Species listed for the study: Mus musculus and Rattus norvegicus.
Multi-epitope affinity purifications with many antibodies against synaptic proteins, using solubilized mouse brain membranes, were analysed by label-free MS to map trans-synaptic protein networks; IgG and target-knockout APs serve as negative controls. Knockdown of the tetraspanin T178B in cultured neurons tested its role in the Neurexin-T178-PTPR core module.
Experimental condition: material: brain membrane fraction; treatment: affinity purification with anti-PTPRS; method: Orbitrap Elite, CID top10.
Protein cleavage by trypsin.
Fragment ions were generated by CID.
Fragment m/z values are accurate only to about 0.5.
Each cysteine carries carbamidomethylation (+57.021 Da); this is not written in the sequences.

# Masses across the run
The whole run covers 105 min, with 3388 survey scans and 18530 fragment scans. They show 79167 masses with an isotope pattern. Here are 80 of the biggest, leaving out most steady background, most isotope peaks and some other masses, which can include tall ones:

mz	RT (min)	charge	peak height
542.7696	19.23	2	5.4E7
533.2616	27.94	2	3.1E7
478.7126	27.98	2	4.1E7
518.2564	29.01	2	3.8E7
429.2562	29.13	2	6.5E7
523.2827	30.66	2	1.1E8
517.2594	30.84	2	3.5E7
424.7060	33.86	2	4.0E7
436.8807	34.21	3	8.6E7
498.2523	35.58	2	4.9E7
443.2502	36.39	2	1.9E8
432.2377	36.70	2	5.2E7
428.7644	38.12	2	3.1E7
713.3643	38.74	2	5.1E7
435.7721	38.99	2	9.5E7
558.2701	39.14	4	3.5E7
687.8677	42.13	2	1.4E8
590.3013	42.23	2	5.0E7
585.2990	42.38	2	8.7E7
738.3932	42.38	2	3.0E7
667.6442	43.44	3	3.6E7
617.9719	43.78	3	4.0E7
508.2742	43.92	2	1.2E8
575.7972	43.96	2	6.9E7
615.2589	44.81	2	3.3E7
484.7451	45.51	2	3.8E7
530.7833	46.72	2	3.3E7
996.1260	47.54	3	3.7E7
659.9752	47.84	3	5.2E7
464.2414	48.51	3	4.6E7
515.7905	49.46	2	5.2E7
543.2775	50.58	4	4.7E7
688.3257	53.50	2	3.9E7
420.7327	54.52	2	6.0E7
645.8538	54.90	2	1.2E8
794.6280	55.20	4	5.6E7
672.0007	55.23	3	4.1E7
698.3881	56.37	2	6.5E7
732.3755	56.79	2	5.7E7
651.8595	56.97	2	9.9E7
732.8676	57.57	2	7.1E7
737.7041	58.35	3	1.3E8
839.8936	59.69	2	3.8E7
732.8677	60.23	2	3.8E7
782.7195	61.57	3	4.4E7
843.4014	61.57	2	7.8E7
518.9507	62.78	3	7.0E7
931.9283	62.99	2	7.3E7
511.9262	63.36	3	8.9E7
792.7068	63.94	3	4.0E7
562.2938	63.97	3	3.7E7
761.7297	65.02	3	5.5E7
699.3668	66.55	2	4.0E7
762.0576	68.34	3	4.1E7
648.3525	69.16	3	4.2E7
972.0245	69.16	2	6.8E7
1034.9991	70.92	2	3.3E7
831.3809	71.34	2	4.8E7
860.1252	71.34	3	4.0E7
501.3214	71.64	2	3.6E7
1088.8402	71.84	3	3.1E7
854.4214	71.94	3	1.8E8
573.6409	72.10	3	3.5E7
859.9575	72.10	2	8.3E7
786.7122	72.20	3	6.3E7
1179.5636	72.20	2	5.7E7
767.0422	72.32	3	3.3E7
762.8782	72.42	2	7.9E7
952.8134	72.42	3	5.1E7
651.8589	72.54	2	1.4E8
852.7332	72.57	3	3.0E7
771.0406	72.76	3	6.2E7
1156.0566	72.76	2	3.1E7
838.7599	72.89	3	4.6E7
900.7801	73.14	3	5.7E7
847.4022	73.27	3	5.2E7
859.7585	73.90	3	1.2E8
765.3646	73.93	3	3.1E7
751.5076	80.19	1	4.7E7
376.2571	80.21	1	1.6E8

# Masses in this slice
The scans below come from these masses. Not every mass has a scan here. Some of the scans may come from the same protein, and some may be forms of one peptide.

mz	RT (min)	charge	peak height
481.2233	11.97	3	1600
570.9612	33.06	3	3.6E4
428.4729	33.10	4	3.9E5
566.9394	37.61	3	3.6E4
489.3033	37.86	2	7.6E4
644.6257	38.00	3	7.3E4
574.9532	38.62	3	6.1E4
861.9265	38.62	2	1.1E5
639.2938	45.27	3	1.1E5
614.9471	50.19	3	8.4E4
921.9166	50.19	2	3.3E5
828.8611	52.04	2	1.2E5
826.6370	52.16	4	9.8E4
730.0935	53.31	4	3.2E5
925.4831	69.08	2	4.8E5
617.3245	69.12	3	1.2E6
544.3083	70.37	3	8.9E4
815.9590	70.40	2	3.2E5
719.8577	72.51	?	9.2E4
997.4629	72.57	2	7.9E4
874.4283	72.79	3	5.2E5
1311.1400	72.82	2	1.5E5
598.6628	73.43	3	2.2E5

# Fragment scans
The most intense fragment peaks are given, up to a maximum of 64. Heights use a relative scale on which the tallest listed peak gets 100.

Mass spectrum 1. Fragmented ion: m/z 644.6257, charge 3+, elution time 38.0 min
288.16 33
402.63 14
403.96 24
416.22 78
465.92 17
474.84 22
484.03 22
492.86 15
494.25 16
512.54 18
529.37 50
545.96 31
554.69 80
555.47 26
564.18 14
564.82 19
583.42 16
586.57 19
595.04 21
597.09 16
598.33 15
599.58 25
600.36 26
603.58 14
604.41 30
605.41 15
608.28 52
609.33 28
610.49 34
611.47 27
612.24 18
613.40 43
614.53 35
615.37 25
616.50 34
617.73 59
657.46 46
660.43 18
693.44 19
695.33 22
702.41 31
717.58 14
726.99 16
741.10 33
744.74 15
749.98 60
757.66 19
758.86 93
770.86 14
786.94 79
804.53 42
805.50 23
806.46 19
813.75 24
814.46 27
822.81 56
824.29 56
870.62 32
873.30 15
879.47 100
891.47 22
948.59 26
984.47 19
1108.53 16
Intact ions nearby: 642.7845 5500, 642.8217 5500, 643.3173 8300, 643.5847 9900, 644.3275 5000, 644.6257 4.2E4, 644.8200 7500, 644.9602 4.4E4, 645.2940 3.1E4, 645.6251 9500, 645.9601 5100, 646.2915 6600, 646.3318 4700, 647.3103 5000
Suggested sequence: HEGLGNSECGSM(ox)QLQLR
Confidence in the match: confident
Source protein: SLIT and NTRK-like protein 4 (Slitrk4, Q810B8, Mus musculus)
Peaks accounted for: y2 (288.16) | y3 (416.22) | y4 (529.37) | y5 (657.46) | y6 (804.53) | y7 (891.47) | y8 (948.59) | y8++ (474.84) | y9 (1108.53) | y9++ (554.69) | b5 (494.25) | b6 (608.28) | b7 (695.33) | b8 (824.29) | b9 (984.47) | b9++ (492.86) | b11++ (564.82) | b13++ (702.41) | b14++ (758.86) | b15++ (822.81) | b16++ (879.47) | y8-H2O++ (465.92) | b13-H2O++ (693.44) | b14-H2O++ (749.98) | y6 isotope (805.50)

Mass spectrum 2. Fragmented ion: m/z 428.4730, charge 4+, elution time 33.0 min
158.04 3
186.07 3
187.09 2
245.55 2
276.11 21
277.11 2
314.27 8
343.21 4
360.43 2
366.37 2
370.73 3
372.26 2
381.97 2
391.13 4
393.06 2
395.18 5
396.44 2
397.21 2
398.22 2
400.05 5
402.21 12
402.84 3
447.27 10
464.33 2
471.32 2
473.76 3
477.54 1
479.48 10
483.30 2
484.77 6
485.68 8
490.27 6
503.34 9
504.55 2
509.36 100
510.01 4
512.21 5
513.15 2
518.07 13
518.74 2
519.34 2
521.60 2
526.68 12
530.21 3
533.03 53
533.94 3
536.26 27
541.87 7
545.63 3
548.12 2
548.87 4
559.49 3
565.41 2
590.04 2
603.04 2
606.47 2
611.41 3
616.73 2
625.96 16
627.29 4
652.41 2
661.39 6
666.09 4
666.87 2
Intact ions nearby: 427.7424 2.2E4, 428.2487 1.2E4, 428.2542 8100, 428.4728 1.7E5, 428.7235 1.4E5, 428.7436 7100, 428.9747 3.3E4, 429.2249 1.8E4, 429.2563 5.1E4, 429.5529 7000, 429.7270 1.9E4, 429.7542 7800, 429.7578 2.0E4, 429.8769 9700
Suggested sequence: NAADKDKDLLHVDTR
Confidence in the match: confident
Source protein: SLIT and NTRK-like protein 4 (Slitrk4, Q810B8, Mus musculus)
Peaks accounted for: y2 (276.11) | y3 (391.13) | y4 (490.27) | y5 (627.29) | y8++ (484.77) | y9++ (548.87) | y11+++ (447.27) | y13+++ (509.36) | y14+++ (533.03) | b2 (186.07) | b13+++ (479.48) | y13-H2O+++ (503.34)

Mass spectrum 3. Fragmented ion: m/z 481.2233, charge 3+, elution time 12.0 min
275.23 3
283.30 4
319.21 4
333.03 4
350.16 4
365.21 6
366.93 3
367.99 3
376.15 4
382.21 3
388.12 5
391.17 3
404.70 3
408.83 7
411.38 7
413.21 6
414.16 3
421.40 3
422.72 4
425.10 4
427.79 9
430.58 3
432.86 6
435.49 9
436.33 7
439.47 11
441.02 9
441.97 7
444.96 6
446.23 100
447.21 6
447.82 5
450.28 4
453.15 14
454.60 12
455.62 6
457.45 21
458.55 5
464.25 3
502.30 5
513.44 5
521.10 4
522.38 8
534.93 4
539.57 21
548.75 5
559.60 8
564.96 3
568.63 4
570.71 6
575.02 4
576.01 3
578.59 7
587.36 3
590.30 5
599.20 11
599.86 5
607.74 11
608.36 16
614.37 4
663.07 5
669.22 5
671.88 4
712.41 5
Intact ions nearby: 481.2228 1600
Suggested sequence: VQHHYNSHYEK
Confidence in the match: confident
Source protein: Astrotactin-2 (Astn2, Q80Z10, Mus musculus)
Peaks accounted for: y8++ (539.57) | y9++ (607.74) | b3 (365.21)

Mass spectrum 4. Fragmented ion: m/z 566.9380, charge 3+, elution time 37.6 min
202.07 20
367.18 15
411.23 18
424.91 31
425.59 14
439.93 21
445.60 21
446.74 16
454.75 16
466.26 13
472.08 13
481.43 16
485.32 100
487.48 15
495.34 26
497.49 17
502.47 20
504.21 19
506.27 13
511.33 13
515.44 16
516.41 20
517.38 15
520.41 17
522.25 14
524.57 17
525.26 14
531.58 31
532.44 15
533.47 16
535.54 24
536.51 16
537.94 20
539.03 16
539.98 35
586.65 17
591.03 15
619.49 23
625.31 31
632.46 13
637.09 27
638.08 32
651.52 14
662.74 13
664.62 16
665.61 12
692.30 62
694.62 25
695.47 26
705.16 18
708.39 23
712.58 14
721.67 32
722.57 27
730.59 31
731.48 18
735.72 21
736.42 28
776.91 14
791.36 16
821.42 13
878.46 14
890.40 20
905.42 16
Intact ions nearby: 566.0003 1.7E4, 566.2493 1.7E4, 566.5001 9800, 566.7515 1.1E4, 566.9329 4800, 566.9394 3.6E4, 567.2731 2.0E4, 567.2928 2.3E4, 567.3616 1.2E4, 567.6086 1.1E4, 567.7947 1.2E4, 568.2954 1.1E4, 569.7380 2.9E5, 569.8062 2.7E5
Suggested sequence: THPSDLGLSVNCQE(me)K
Confidence in the match: likely
Source protein: SLIT and NTRK-like protein 4 (Slitrk4, Q810B8, Mus musculus), if the peptide is right
Peaks accounted for: y5 (692.30) | y6 (791.36) | y7 (878.46) | y7++ (439.93) | y13++ (730.59) | b7 (708.39) | b8 (821.42) | b8++ (411.23) | b9++ (454.75) | b10++ (504.21) | b14++ (776.91)

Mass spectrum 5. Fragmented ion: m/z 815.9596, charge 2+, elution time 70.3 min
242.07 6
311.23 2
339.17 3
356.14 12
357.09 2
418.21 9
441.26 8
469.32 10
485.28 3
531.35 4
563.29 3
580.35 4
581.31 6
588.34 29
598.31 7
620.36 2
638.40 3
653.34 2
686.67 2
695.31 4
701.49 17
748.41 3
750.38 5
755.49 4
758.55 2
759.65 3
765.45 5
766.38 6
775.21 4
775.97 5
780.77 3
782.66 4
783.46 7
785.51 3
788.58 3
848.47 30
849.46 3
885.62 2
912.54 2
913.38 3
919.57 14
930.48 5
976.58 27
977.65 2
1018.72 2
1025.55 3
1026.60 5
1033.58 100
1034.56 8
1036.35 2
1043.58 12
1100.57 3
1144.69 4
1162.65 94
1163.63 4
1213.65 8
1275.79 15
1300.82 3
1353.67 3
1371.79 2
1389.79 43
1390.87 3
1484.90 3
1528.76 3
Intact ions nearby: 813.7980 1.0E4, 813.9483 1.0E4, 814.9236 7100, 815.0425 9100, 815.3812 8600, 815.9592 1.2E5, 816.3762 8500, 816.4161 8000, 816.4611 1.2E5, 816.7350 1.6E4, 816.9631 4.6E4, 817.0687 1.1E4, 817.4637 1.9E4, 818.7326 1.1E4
Suggested sequence: LQNIEGGAFLGLSALK
Confidence in the match: confident
Source protein: SLIT and NTRK-like protein 4 (Slitrk4, Q810B8, Mus musculus)
Peaks accounted for: y4 (418.21) | y5 (531.35) | y6 (588.34) | y7 (701.49) | y8 (848.47) | y9 (919.57) | y10 (976.58) | y11 (1033.58) | y12 (1162.65) | y13 (1275.79) | y14 (1389.79) | b2 (242.07) | b3 (356.14) | b4 (469.32) | b5 (598.31) | b8 (783.46) | b9 (930.48) | b10 (1043.58) | b11 (1100.57) | b12 (1213.65) | b13 (1300.82) | b15 (1484.90) | y12-H2O (1144.69) | b3-NH3 (339.17) | b5-H2O (580.35) | b5-NH3 (581.31) | b7-NH3 (695.31) | b8-H2O (765.45) | b8-NH3 (766.38) | b9-H2O (912.54) | b9-NH3 (913.38) | b10-H2O (1025.55) | b10-NH3 (1026.60) | b14-H2O (1353.67) | a4 (441.26) | a8 (755.49) | b3 isotope (357.09) | y8 isotope (849.46) | y10 isotope (977.65) | y11 isotope (1034.56) | y12 isotope (1163.63) | y14 isotope (1390.87)

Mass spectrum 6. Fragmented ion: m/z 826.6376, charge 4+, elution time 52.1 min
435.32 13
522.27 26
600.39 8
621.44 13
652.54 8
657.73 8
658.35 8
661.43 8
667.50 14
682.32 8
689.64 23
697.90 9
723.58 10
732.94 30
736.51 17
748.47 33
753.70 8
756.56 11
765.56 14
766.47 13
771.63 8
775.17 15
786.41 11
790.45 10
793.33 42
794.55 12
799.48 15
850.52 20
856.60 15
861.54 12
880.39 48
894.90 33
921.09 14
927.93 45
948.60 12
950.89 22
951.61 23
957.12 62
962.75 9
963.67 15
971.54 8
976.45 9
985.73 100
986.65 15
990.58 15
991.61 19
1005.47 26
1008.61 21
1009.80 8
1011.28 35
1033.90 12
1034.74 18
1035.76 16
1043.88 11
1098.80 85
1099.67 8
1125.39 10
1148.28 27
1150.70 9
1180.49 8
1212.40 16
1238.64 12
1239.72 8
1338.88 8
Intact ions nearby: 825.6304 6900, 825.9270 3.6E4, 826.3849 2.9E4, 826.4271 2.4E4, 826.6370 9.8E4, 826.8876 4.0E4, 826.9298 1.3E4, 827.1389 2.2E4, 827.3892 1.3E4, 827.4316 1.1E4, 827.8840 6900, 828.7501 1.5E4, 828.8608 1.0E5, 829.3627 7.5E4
Suggested sequence: DNRDHLVPSTHYIYEEPEVQSGDVSYPR at M+1
Confidence in the match: confident
Source protein: Isoform 3 of NT-3 growth factor receptor (Ntrk3, Q6VNS1-3, Mus musculus) (or a close relative)
Peaks accounted for: y3 (435.32) | y4 (522.27) | y5 (621.44) | y6 (736.51) | y7 (793.33) | y8 (880.39) | y9 (1008.61) | y12++ (667.50) | y20+++ (786.41) | b7 (850.52) | b13++ (775.17) | b15++ (921.09) | b16++ (985.73) | b18++ (1098.80) | b18+++ (732.94) | b19++ (1148.28) | b20++ (1212.40) | b23+++ (894.90) | b24+++ (927.93) | b25+++ (957.12) | b26+++ (1011.28) | y9-H2O (990.58) | y9-NH3 (991.61) | b14++ or b22+++ (856.60) | y9 isotope (1009.80)

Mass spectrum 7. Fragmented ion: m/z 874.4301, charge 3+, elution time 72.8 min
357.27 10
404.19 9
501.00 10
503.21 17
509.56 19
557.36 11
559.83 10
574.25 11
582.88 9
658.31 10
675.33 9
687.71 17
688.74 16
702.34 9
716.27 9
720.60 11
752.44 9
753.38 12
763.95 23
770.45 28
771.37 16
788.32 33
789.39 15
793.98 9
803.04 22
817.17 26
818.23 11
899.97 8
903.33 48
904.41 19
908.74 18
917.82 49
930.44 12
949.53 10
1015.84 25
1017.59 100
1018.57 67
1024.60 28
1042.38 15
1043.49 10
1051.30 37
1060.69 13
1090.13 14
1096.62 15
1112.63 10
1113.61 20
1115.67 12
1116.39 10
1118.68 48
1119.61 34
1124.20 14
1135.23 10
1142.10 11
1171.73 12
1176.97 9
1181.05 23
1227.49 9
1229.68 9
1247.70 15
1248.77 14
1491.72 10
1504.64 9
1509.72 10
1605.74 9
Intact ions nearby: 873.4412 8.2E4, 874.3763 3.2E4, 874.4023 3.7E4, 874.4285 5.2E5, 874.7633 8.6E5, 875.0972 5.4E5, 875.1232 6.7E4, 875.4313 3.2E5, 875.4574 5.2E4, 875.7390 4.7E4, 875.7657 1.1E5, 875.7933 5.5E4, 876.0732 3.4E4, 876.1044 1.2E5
Suggested sequence: CENVATLDPINFETPEAYISLPK
Confidence in the match: confident
Source protein: Neurexin-3 (Nrxn3, Q6P9K9, Mus musculus)
Peaks accounted for: y3 (357.27) | y5 (557.36) | y6 (720.60) | y9 (1017.59) | y9++ (509.56) | y10 (1118.68) | y10++ (559.83) | y11 (1247.70) | y16++ (917.82) | y18++ (1024.60) | b3 (404.19) | b4 (503.21) | b5 (574.25) | b6 (675.33) | b7 (788.32) | b8 (903.33) | b10 (1113.61) | b11 (1227.49) | b12++ (687.71) | b13++ (752.44) | y19-H2O++ (1051.30) | b6-NH3 (658.31) | b7-H2O (770.45) | b14-H2O++ (793.98) | b20-H2O++ (1124.20) | b7 isotope (789.39) | b8 isotope (904.41) | y9 isotope (1018.57) | y10 isotope (1119.61) | y11 isotope (1248.77)

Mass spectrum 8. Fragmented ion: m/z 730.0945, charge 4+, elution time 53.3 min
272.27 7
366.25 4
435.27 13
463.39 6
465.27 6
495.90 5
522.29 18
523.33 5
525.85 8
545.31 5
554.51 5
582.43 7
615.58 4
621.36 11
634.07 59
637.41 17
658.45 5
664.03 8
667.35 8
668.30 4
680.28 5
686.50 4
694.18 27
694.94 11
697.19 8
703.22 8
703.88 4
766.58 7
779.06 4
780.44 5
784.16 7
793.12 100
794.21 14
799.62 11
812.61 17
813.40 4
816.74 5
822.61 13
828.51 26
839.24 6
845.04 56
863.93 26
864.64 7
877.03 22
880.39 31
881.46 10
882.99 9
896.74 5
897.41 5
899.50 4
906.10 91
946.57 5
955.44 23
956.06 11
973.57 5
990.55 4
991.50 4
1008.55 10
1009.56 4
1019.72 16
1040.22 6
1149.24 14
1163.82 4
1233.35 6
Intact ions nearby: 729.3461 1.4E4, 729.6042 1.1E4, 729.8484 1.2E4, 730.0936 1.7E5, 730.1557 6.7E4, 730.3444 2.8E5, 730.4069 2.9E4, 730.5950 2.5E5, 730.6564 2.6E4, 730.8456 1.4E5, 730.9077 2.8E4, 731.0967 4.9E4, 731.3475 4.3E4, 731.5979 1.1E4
Suggested sequence: DHLVPSTHYIYEEPEVQSGDVSYPR
Confidence in the match: confident
Source protein: Isoform 3 of NT-3 growth factor receptor (Ntrk3, Q6VNS1-3, Mus musculus) (or a close relative)
Peaks accounted for: y2 (272.27) | y3 (435.27) | y4 (522.29) | y5 (621.36) | y8 (880.39) | y9 (1008.55) | y12++ (667.35) | b3 (366.25) | b4 (465.27) | b9++ (525.85) | b10++ (582.43) | b11++ (664.03) | b13++ (793.12) | b15++ (906.10) | b16++ (955.44) | b16+++ (637.41) | b17++ (1019.72) | b20++ (1149.24) | b21+++ (799.62) | b22+++ (828.51) | b23+++ (882.99) | y9-H2O (990.55) | b16-H2O++ (946.57) | y4 isotope (523.33) | y8 isotope (881.46) | y9 isotope (1009.56)

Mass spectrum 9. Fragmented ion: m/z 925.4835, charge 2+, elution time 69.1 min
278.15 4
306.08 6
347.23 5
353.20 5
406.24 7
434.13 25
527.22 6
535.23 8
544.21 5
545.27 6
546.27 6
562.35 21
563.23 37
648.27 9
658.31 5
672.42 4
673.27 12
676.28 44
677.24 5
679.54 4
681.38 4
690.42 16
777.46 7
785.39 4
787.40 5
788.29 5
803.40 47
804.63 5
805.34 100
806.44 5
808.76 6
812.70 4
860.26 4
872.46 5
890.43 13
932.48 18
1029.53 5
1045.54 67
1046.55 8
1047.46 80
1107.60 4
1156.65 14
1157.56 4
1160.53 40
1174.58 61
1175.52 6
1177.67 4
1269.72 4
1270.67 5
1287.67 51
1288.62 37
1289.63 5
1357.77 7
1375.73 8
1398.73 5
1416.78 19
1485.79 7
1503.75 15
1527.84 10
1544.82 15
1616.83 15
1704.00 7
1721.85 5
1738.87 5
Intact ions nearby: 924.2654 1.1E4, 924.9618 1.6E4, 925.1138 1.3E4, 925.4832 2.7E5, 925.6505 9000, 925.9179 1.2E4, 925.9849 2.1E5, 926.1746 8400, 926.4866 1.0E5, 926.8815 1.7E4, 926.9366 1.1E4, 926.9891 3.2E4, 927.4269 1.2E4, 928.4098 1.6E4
Suggested sequence: YNREIEEKS(fo)ALTIQK
Confidence in the match: probable
Source protein: IQ calmodulin-binding motif-containing protein 1 (Iqcb1, A0A8I5ZLP5, Rattus norvegicus)
Peaks accounted for: y6 (673.27) | y9 (1045.54) | y10 (1174.58) | y11 (1287.67) | y12 (1416.78) | b2 (278.15) | b3 (434.13) | b4 (563.23) | b5 (676.28) | b6 (805.34) | y10-H2O (1156.65) | y11-H2O (1269.72) | y11-NH3 (1270.67) | y12-H2O (1398.73) | b4-H2O (545.27) | b4-NH3 (546.27) | b5-H2O (658.31) | b6-H2O (787.40) | b9-NH3 (1160.53) | a3 (406.24) | a4 (535.23) | a5 (648.27) | a6 (777.46) | b5 isotope (677.24) | b6 isotope (806.44) | y9 isotope (1046.55) | y10 isotope (1175.52) | y11 isotope (1288.62)

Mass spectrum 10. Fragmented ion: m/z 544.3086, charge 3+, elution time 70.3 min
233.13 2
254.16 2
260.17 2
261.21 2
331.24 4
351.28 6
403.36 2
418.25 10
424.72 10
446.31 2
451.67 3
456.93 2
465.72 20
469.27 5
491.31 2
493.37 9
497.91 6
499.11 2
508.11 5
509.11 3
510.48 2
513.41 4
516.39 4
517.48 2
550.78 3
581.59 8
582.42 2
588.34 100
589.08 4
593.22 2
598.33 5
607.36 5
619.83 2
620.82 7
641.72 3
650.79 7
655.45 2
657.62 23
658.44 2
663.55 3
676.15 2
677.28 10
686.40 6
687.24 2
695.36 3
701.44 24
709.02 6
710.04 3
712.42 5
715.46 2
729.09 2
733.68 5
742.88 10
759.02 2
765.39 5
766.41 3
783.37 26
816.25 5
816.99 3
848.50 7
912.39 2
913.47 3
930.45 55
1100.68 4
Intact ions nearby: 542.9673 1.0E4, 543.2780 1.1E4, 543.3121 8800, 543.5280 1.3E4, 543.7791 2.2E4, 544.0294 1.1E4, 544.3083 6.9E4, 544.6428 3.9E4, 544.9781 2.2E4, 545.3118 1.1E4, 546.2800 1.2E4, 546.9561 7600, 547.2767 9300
Same neutral mass as scan 5, at another charge and at about the same time. Recurring here: scan 5's b5, b8, b9, b11, y4, y6, y7 and y8.
Suggested sequence: LQNIEGGAFLGLSALK
Confidence in the match: confident
Source protein: SLIT and NTRK-like protein 4 (Slitrk4, Q810B8, Mus musculus)
Peaks accounted for: y2 (260.17) | y3 (331.24) | y4 (418.25) | y6 (588.34) | y7 (701.44) | y7++ (351.28) | y8 (848.50) | y8++ (424.72) | b4 (469.27) | b5 (598.33) | b7 (712.42) | b8 (783.37) | b9 (930.45) | b9++ (465.72) | b11 (1100.68) | b11++ (550.78) | b12++ (607.36) | b13++ (650.79) | b15++ (742.88) | b8-H2O (765.39) | b9-H2O (912.39) | b9-NH3 (913.47) | b14-H2O++ (677.28)

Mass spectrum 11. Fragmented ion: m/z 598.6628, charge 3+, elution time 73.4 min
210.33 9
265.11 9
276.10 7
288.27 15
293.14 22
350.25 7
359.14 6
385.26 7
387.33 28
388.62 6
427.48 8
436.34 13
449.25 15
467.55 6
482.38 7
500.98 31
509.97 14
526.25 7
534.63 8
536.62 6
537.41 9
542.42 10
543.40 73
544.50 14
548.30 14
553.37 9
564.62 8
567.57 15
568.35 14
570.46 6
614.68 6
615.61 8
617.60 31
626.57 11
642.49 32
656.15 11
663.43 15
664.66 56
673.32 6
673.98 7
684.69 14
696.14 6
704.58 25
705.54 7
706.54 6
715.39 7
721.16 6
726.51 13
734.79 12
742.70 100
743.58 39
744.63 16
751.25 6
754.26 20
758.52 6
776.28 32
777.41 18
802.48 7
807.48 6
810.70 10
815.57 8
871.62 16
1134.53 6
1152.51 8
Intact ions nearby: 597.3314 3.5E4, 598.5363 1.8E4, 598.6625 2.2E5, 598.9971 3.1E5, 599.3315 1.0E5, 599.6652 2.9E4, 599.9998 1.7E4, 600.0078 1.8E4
Suggested sequence: YEGVVDIFQTVK(fo)VLR
Confidence in the match: probable
Source protein: Receptor-type tyrosine-protein phosphatase S (Ptprs, B0V2N1, Mus musculus)
Peaks accounted for: y2 (288.27) | y3 (387.33) | y4 (543.40) | y5 (642.49) | y7 (871.62) | y7++ (436.34) | y8++ (509.97) | b2 (293.14) | b3 (350.25) | b4 (449.25) | b5 (548.30) | b6 (663.43) | b10 (1152.51) | b11++ (626.57) | b12++ (704.58) | b13++ (754.26) | b14++ (810.70) | y6-NH3 (726.51) | y7-H2O++ (427.48) | y11-H2O++ (664.66) | y13-H2O++ (742.70) | b7-H2O (758.52) | b11-H2O++ (617.60) | a2 (265.11) | y8-H2O++ or y13+++ (500.98) | y4 isotope (544.50)

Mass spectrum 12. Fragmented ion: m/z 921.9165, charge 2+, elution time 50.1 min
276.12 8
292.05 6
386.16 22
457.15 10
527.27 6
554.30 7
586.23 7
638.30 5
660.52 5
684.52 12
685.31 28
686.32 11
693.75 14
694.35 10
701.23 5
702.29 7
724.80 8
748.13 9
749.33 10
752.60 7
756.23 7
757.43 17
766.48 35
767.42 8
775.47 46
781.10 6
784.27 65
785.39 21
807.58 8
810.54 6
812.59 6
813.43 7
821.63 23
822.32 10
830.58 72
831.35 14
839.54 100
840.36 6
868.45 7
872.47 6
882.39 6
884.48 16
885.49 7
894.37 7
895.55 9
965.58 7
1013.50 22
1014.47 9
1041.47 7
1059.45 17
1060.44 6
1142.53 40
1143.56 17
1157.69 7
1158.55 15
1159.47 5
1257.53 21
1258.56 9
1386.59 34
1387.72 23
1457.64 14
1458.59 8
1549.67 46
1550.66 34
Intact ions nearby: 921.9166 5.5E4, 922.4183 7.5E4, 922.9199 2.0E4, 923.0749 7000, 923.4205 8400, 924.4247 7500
Suggested sequence: TQRPAMVQTEDEYQF
Confidence in the match: confident
Source protein: Receptor-type tyrosine-protein phosphatase S (Ptprs, B0V2N1, Mus musculus)
Peaks accounted for: y3 (457.15) | y4 (586.23) | y5 (701.23) | y8 (1059.45) | y9 (1158.55) | y12 (1457.64) | y13++ (807.58) | b3 (386.16) | b5 (554.30) | b6 (685.31) | b7 (784.27) | b9 (1013.50) | b10 (1142.53) | b11 (1257.53) | b12 (1386.59) | b12++ (693.75) | b13 (1549.67) | b13++ (775.47) | b14++ (839.54) | y2-H2O (276.12) | y8-H2O (1041.47) | b8-H2O (894.37) | a8 (884.48) | b13-H2O++ or b7-H2O (766.48) | b6 isotope (686.32) | b7 isotope (785.39) | b9 isotope (1014.47) | y8 isotope (1060.44) | b10 isotope (1143.56) | y9 isotope (1159.47) | b11 isotope (1258.56) | b12 isotope (1387.72) | y12 isotope (1458.59) | b13 isotope (1550.66)

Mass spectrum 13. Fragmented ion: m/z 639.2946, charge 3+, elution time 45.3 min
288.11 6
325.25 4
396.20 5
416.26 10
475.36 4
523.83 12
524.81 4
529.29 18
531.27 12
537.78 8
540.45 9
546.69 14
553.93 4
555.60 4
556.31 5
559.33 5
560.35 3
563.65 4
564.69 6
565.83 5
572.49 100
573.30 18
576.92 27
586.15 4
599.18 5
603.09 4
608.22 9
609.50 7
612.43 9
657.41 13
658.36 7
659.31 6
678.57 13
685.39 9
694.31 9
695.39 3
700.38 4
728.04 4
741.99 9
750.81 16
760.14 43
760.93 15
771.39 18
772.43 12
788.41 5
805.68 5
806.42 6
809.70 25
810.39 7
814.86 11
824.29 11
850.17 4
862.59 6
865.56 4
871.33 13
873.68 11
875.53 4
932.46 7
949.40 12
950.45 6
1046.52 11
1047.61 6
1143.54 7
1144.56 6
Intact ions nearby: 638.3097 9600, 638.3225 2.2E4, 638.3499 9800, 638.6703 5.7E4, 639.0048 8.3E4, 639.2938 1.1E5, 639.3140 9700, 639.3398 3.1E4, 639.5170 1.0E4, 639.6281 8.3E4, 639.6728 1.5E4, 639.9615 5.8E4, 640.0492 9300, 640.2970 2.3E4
Relative to scan 1, this peptide measures about 15.99 Da lighter. The peaks in common include scan 1's b6, b8, b11++, y2, y3, y4 and y5. Shifted by that mass, divided by the ion's charge: scan 1's b13++ to 694.31, b14++ to 750.81, b15++ to 814.86, b16++ to 871.33, y6 to 788.41.
Suggested sequence: HEGLGNSECGSMQLQLR
Confidence in the match: confident
Source protein: SLIT and NTRK-like protein 4 (Slitrk4, Q810B8, Mus musculus)
Peaks accounted for: y2 (288.11) | y3 (416.26) | y4 (529.29) | y5 (657.41) | y6 (788.41) | y7 (875.53) | y8 (932.46) | y9++ (546.69) | b6 (608.22) | b8 (824.29) | b11++ (564.69) | b13++ (694.31) | b14++ (750.81) | b15++ (814.86) | b16++ (871.33) | y6-NH3 (771.39) | b13-H2O++ (685.39) | b14-H2O++ (741.99) | y5 isotope (658.36)

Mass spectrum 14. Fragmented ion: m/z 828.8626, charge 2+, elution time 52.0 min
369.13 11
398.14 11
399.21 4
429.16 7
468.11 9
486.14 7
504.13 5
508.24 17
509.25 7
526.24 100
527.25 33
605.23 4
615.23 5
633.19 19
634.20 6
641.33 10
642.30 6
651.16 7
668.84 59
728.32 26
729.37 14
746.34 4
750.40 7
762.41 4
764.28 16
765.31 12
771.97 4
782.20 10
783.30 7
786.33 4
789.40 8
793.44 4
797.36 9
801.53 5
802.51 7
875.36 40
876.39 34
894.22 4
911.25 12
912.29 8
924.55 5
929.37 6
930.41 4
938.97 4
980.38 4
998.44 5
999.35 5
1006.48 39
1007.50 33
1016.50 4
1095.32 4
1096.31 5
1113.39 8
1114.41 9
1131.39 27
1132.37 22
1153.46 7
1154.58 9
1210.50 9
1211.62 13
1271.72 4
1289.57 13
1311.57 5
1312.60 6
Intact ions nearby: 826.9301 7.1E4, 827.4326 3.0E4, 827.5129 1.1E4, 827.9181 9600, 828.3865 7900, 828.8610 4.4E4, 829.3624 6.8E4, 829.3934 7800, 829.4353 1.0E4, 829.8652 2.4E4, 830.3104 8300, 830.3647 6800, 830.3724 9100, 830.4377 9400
Suggested sequence: ESETGFMFSDPPGQK
Confidence in the match: confident
Source protein: SLIT and NTRK-like protein 4 (Slitrk4, Q810B8, Mus musculus)
Peaks accounted for: y5 (526.24) | y6 (641.33) | y7 (728.32) | y8 (875.36) | y9 (1006.48) | y10 (1153.46) | y11 (1210.50) | y12 (1311.57) | b5 (504.13) | b6 (651.16) | b7 (782.20) | b8 (929.37) | b9 (1016.50) | b10 (1131.39) | y5-H2O (508.24) | b5-H2O (486.14) | b6-H2O (633.19) | b8-H2O (911.25) | b9-H2O (998.44) | b10-H2O (1113.39) | b7-H2O or y14++ (764.28) | y5 isotope (527.25) | y7 isotope (729.37) | b8-H2O isotope (912.29) | b8 isotope (930.41) | b10 isotope (1132.37)

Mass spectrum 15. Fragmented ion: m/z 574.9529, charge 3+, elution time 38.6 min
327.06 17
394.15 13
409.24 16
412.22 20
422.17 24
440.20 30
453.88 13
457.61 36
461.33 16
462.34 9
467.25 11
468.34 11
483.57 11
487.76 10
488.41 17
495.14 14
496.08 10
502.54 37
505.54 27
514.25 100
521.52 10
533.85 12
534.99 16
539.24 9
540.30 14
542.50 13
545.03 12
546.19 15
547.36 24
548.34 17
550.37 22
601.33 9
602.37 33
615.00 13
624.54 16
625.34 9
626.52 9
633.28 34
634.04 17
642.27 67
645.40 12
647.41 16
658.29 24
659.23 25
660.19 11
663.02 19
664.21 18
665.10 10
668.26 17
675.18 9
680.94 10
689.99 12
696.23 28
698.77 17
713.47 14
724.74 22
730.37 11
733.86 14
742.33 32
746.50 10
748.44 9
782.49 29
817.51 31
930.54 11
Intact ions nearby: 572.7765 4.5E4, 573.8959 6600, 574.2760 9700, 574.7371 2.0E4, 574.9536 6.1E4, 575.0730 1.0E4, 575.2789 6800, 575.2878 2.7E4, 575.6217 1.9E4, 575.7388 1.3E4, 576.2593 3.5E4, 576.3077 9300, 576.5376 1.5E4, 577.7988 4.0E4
Suggested sequence: (pyro)-QQSLQQPLSQNQQGR
Confidence in the match: confident
Source protein: Synaptotagmin-7 (Syt7, A0A498WGM0, Mus musculus)
Peaks accounted for: y5 (602.37) | y6 (730.37) | y7 (817.51) | y7++ (409.24) | y8 (930.54) | y9++ (514.25) | y11++ (642.27) | y12++ (698.77) | y13++ (742.33) | b3 (327.06) | b4 (440.20) | b6 (696.23) | b8++ (453.88) | b13++ (746.50) | b4-H2O (422.17) | y4 or b9-H2O++ (488.41)

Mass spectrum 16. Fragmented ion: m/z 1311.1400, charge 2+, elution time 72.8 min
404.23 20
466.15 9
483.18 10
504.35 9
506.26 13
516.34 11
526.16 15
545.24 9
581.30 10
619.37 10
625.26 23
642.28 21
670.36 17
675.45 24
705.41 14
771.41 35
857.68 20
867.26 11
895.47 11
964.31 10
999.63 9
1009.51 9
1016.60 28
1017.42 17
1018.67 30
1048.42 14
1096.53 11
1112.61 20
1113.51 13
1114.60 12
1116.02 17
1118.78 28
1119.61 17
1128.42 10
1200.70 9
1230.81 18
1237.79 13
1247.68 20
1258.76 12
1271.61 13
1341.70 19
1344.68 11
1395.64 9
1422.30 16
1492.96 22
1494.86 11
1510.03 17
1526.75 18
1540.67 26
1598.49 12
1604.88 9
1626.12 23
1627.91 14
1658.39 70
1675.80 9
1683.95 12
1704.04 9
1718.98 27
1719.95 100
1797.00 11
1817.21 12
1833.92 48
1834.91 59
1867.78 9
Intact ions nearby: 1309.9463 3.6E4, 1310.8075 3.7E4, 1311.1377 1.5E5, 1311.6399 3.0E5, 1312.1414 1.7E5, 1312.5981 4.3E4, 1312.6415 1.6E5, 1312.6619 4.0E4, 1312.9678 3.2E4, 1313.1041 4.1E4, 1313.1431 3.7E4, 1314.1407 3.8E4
The same neutral mass as scan 7, in a different charge state and at about the same time. Shared peaks include scan 7's b3, b6, y10 and y11.
Suggested sequence: CENVATLDPINFETPEAYISLPK
Confidence in the match: probable
Source protein: Neurexin-3 (Nrxn3, Q6P9K9, Mus musculus)
Peaks accounted for: y10 (1118.78) | y11 (1247.68) | y15 (1718.98) | y16 (1833.92) | b3 (404.23) | b6 (675.45) | b14 (1604.88) | y9-H2O (999.63) | b7-NH3 (771.41) | b10-NH3 (1096.53) | b15-H2O (1683.95) | y10 isotope (1119.61) | y16 isotope (1834.91)

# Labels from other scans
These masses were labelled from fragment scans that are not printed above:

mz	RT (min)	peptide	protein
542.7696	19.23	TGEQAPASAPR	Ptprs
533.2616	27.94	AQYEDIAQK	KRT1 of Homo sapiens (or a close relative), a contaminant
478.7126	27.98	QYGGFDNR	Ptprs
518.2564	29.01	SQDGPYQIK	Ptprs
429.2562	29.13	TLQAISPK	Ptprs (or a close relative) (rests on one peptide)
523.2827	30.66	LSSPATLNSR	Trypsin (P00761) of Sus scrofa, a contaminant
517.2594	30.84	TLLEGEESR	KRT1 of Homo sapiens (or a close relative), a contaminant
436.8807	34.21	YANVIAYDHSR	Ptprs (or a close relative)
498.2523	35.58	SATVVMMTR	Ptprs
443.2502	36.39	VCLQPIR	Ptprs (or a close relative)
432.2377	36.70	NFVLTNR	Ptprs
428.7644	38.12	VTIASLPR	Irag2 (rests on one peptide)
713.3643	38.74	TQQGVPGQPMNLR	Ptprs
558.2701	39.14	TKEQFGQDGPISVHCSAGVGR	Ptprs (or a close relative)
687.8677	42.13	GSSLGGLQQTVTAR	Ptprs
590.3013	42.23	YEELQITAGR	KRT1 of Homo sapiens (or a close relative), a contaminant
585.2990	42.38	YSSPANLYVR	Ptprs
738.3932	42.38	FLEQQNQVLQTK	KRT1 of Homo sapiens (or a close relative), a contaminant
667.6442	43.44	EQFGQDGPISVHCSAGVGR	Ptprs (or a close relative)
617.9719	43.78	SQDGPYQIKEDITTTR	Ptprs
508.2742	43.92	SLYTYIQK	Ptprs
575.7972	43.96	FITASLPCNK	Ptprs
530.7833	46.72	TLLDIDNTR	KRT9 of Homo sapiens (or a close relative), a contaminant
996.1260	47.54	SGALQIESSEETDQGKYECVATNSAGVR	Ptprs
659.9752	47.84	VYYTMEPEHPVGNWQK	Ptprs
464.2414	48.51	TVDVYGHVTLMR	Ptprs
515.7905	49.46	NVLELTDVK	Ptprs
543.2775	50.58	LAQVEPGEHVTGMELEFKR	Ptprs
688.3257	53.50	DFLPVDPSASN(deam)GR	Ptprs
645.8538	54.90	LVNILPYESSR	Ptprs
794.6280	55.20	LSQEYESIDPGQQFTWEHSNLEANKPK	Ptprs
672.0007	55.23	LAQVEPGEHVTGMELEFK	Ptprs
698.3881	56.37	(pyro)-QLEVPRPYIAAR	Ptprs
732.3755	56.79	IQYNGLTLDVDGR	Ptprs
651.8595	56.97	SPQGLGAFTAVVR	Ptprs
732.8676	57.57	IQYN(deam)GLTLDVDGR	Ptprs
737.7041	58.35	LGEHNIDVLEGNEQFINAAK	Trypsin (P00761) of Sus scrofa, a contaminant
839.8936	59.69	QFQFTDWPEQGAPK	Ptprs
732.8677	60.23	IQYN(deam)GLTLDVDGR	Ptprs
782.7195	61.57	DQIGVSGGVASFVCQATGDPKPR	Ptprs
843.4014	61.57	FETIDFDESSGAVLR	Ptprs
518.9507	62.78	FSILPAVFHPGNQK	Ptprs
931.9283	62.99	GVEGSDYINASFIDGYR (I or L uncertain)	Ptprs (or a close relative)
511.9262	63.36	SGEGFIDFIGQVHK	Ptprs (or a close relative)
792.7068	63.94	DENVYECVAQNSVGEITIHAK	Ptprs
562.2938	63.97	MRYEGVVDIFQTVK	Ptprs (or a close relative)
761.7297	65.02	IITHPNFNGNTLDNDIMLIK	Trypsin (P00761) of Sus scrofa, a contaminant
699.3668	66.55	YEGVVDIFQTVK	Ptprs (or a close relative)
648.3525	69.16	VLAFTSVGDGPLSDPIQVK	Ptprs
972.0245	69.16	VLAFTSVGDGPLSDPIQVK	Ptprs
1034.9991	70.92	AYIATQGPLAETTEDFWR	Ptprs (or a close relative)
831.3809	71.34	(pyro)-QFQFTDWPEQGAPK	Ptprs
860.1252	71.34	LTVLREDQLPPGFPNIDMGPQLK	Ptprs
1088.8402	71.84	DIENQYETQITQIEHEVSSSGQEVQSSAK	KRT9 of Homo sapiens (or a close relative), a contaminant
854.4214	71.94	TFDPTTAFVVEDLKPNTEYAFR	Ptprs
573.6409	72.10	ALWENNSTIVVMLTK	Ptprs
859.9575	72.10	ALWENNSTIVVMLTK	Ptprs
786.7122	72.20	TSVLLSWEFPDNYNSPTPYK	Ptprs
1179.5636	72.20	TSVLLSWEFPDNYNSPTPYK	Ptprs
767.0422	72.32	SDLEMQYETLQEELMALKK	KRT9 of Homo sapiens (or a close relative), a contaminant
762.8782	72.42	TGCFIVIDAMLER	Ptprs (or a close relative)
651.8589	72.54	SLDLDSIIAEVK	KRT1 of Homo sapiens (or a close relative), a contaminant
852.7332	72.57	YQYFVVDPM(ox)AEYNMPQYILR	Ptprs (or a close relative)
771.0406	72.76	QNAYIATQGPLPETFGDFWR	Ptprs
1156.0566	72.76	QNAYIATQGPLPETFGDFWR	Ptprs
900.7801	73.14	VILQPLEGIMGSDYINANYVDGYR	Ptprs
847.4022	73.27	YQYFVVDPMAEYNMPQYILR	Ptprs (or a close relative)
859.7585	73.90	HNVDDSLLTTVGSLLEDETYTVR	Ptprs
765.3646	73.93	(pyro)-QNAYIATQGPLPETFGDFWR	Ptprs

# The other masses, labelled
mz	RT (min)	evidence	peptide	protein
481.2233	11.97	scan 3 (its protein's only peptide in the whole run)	VQHHYNSHYEK	Astn2 (rests on one peptide)
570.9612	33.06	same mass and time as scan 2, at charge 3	NAADKDKDLLHVDTR	Slitrk4
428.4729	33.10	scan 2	NAADKDKDLLHVDTR	Slitrk4
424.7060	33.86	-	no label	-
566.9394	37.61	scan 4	THPSDLGLSVNCQE(me)K (uncertain)	Slitrk4, if the peptide is right
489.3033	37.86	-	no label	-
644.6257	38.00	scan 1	HEGLGNSECGSM(ox)QLQLR	Slitrk4
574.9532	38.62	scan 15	(pyro)-QQSLQQPLSQNQQGR	Syt7
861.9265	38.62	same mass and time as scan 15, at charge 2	(pyro)-QQSLQQPLSQNQQGR	Syt7
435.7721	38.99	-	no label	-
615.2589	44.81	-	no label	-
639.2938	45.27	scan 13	HEGLGNSECGSMQLQLR	Slitrk4
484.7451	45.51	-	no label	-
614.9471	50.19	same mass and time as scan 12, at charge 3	TQRPAMVQTEDEYQF	Ptprs
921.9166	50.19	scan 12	TQRPAMVQTEDEYQF	Ptprs
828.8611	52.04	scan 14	ESETGFMFSDPPGQK	Slitrk4
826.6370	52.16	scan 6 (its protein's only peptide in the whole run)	DNRDHLVPSTHYIYEEPEVQSGDVSYPR at M+1	Ntrk3 (or a close relative) (rests on one peptide)
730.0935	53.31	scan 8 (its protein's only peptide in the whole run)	DHLVPSTHYIYEEPEVQSGDVSYPR	Ntrk3 (or a close relative) (rests on one peptide)
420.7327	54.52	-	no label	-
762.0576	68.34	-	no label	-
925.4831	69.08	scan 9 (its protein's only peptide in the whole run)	YNREIEEKS(fo)ALTIQK	Iqcb1 (rests on one peptide)
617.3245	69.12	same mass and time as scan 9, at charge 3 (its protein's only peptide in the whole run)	YNREIEEKS(fo)ALTIQK	Iqcb1 (rests on one peptide)
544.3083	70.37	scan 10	LQNIEGGAFLGLSALK	Slitrk4
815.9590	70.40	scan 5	LQNIEGGAFLGLSALK	Slitrk4
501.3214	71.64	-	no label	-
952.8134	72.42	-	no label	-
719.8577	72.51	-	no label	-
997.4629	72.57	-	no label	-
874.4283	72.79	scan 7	CENVATLDPINFETPEAYISLPK	Nrxn3
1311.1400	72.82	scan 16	CENVATLDPINFETPEAYISLPK	Nrxn3
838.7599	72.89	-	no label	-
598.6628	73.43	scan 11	YEGVVDIFQTVK(fo)VLR	Ptprs
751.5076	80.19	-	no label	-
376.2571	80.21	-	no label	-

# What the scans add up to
- Scans 1, 2, 5, 10, 13 and 14: 4 peptides of SLIT and NTRK-like protein 4 (Slitrk4, Q810B8, Mus musculus). These scans cover residues 95-110, 653-669, 704-718 and 723-737 of its 837 residues. Scan 4 may belong here too.
- Scans 6 and 8: 2 peptides of Isoform 3 of NT-3 growth factor receptor (Ntrk3, Q6VNS1-3, Mus musculus). These scans cover residues 544-571 of its 612 residues. Each could also come from a close relative.
- Scans 11 and 12: 2 peptides of Receptor-type tyrosine-protein phosphatase S (Ptprs, B0V2N1, Mus musculus). These scans cover residues 1861-1890 of its 1907 residues.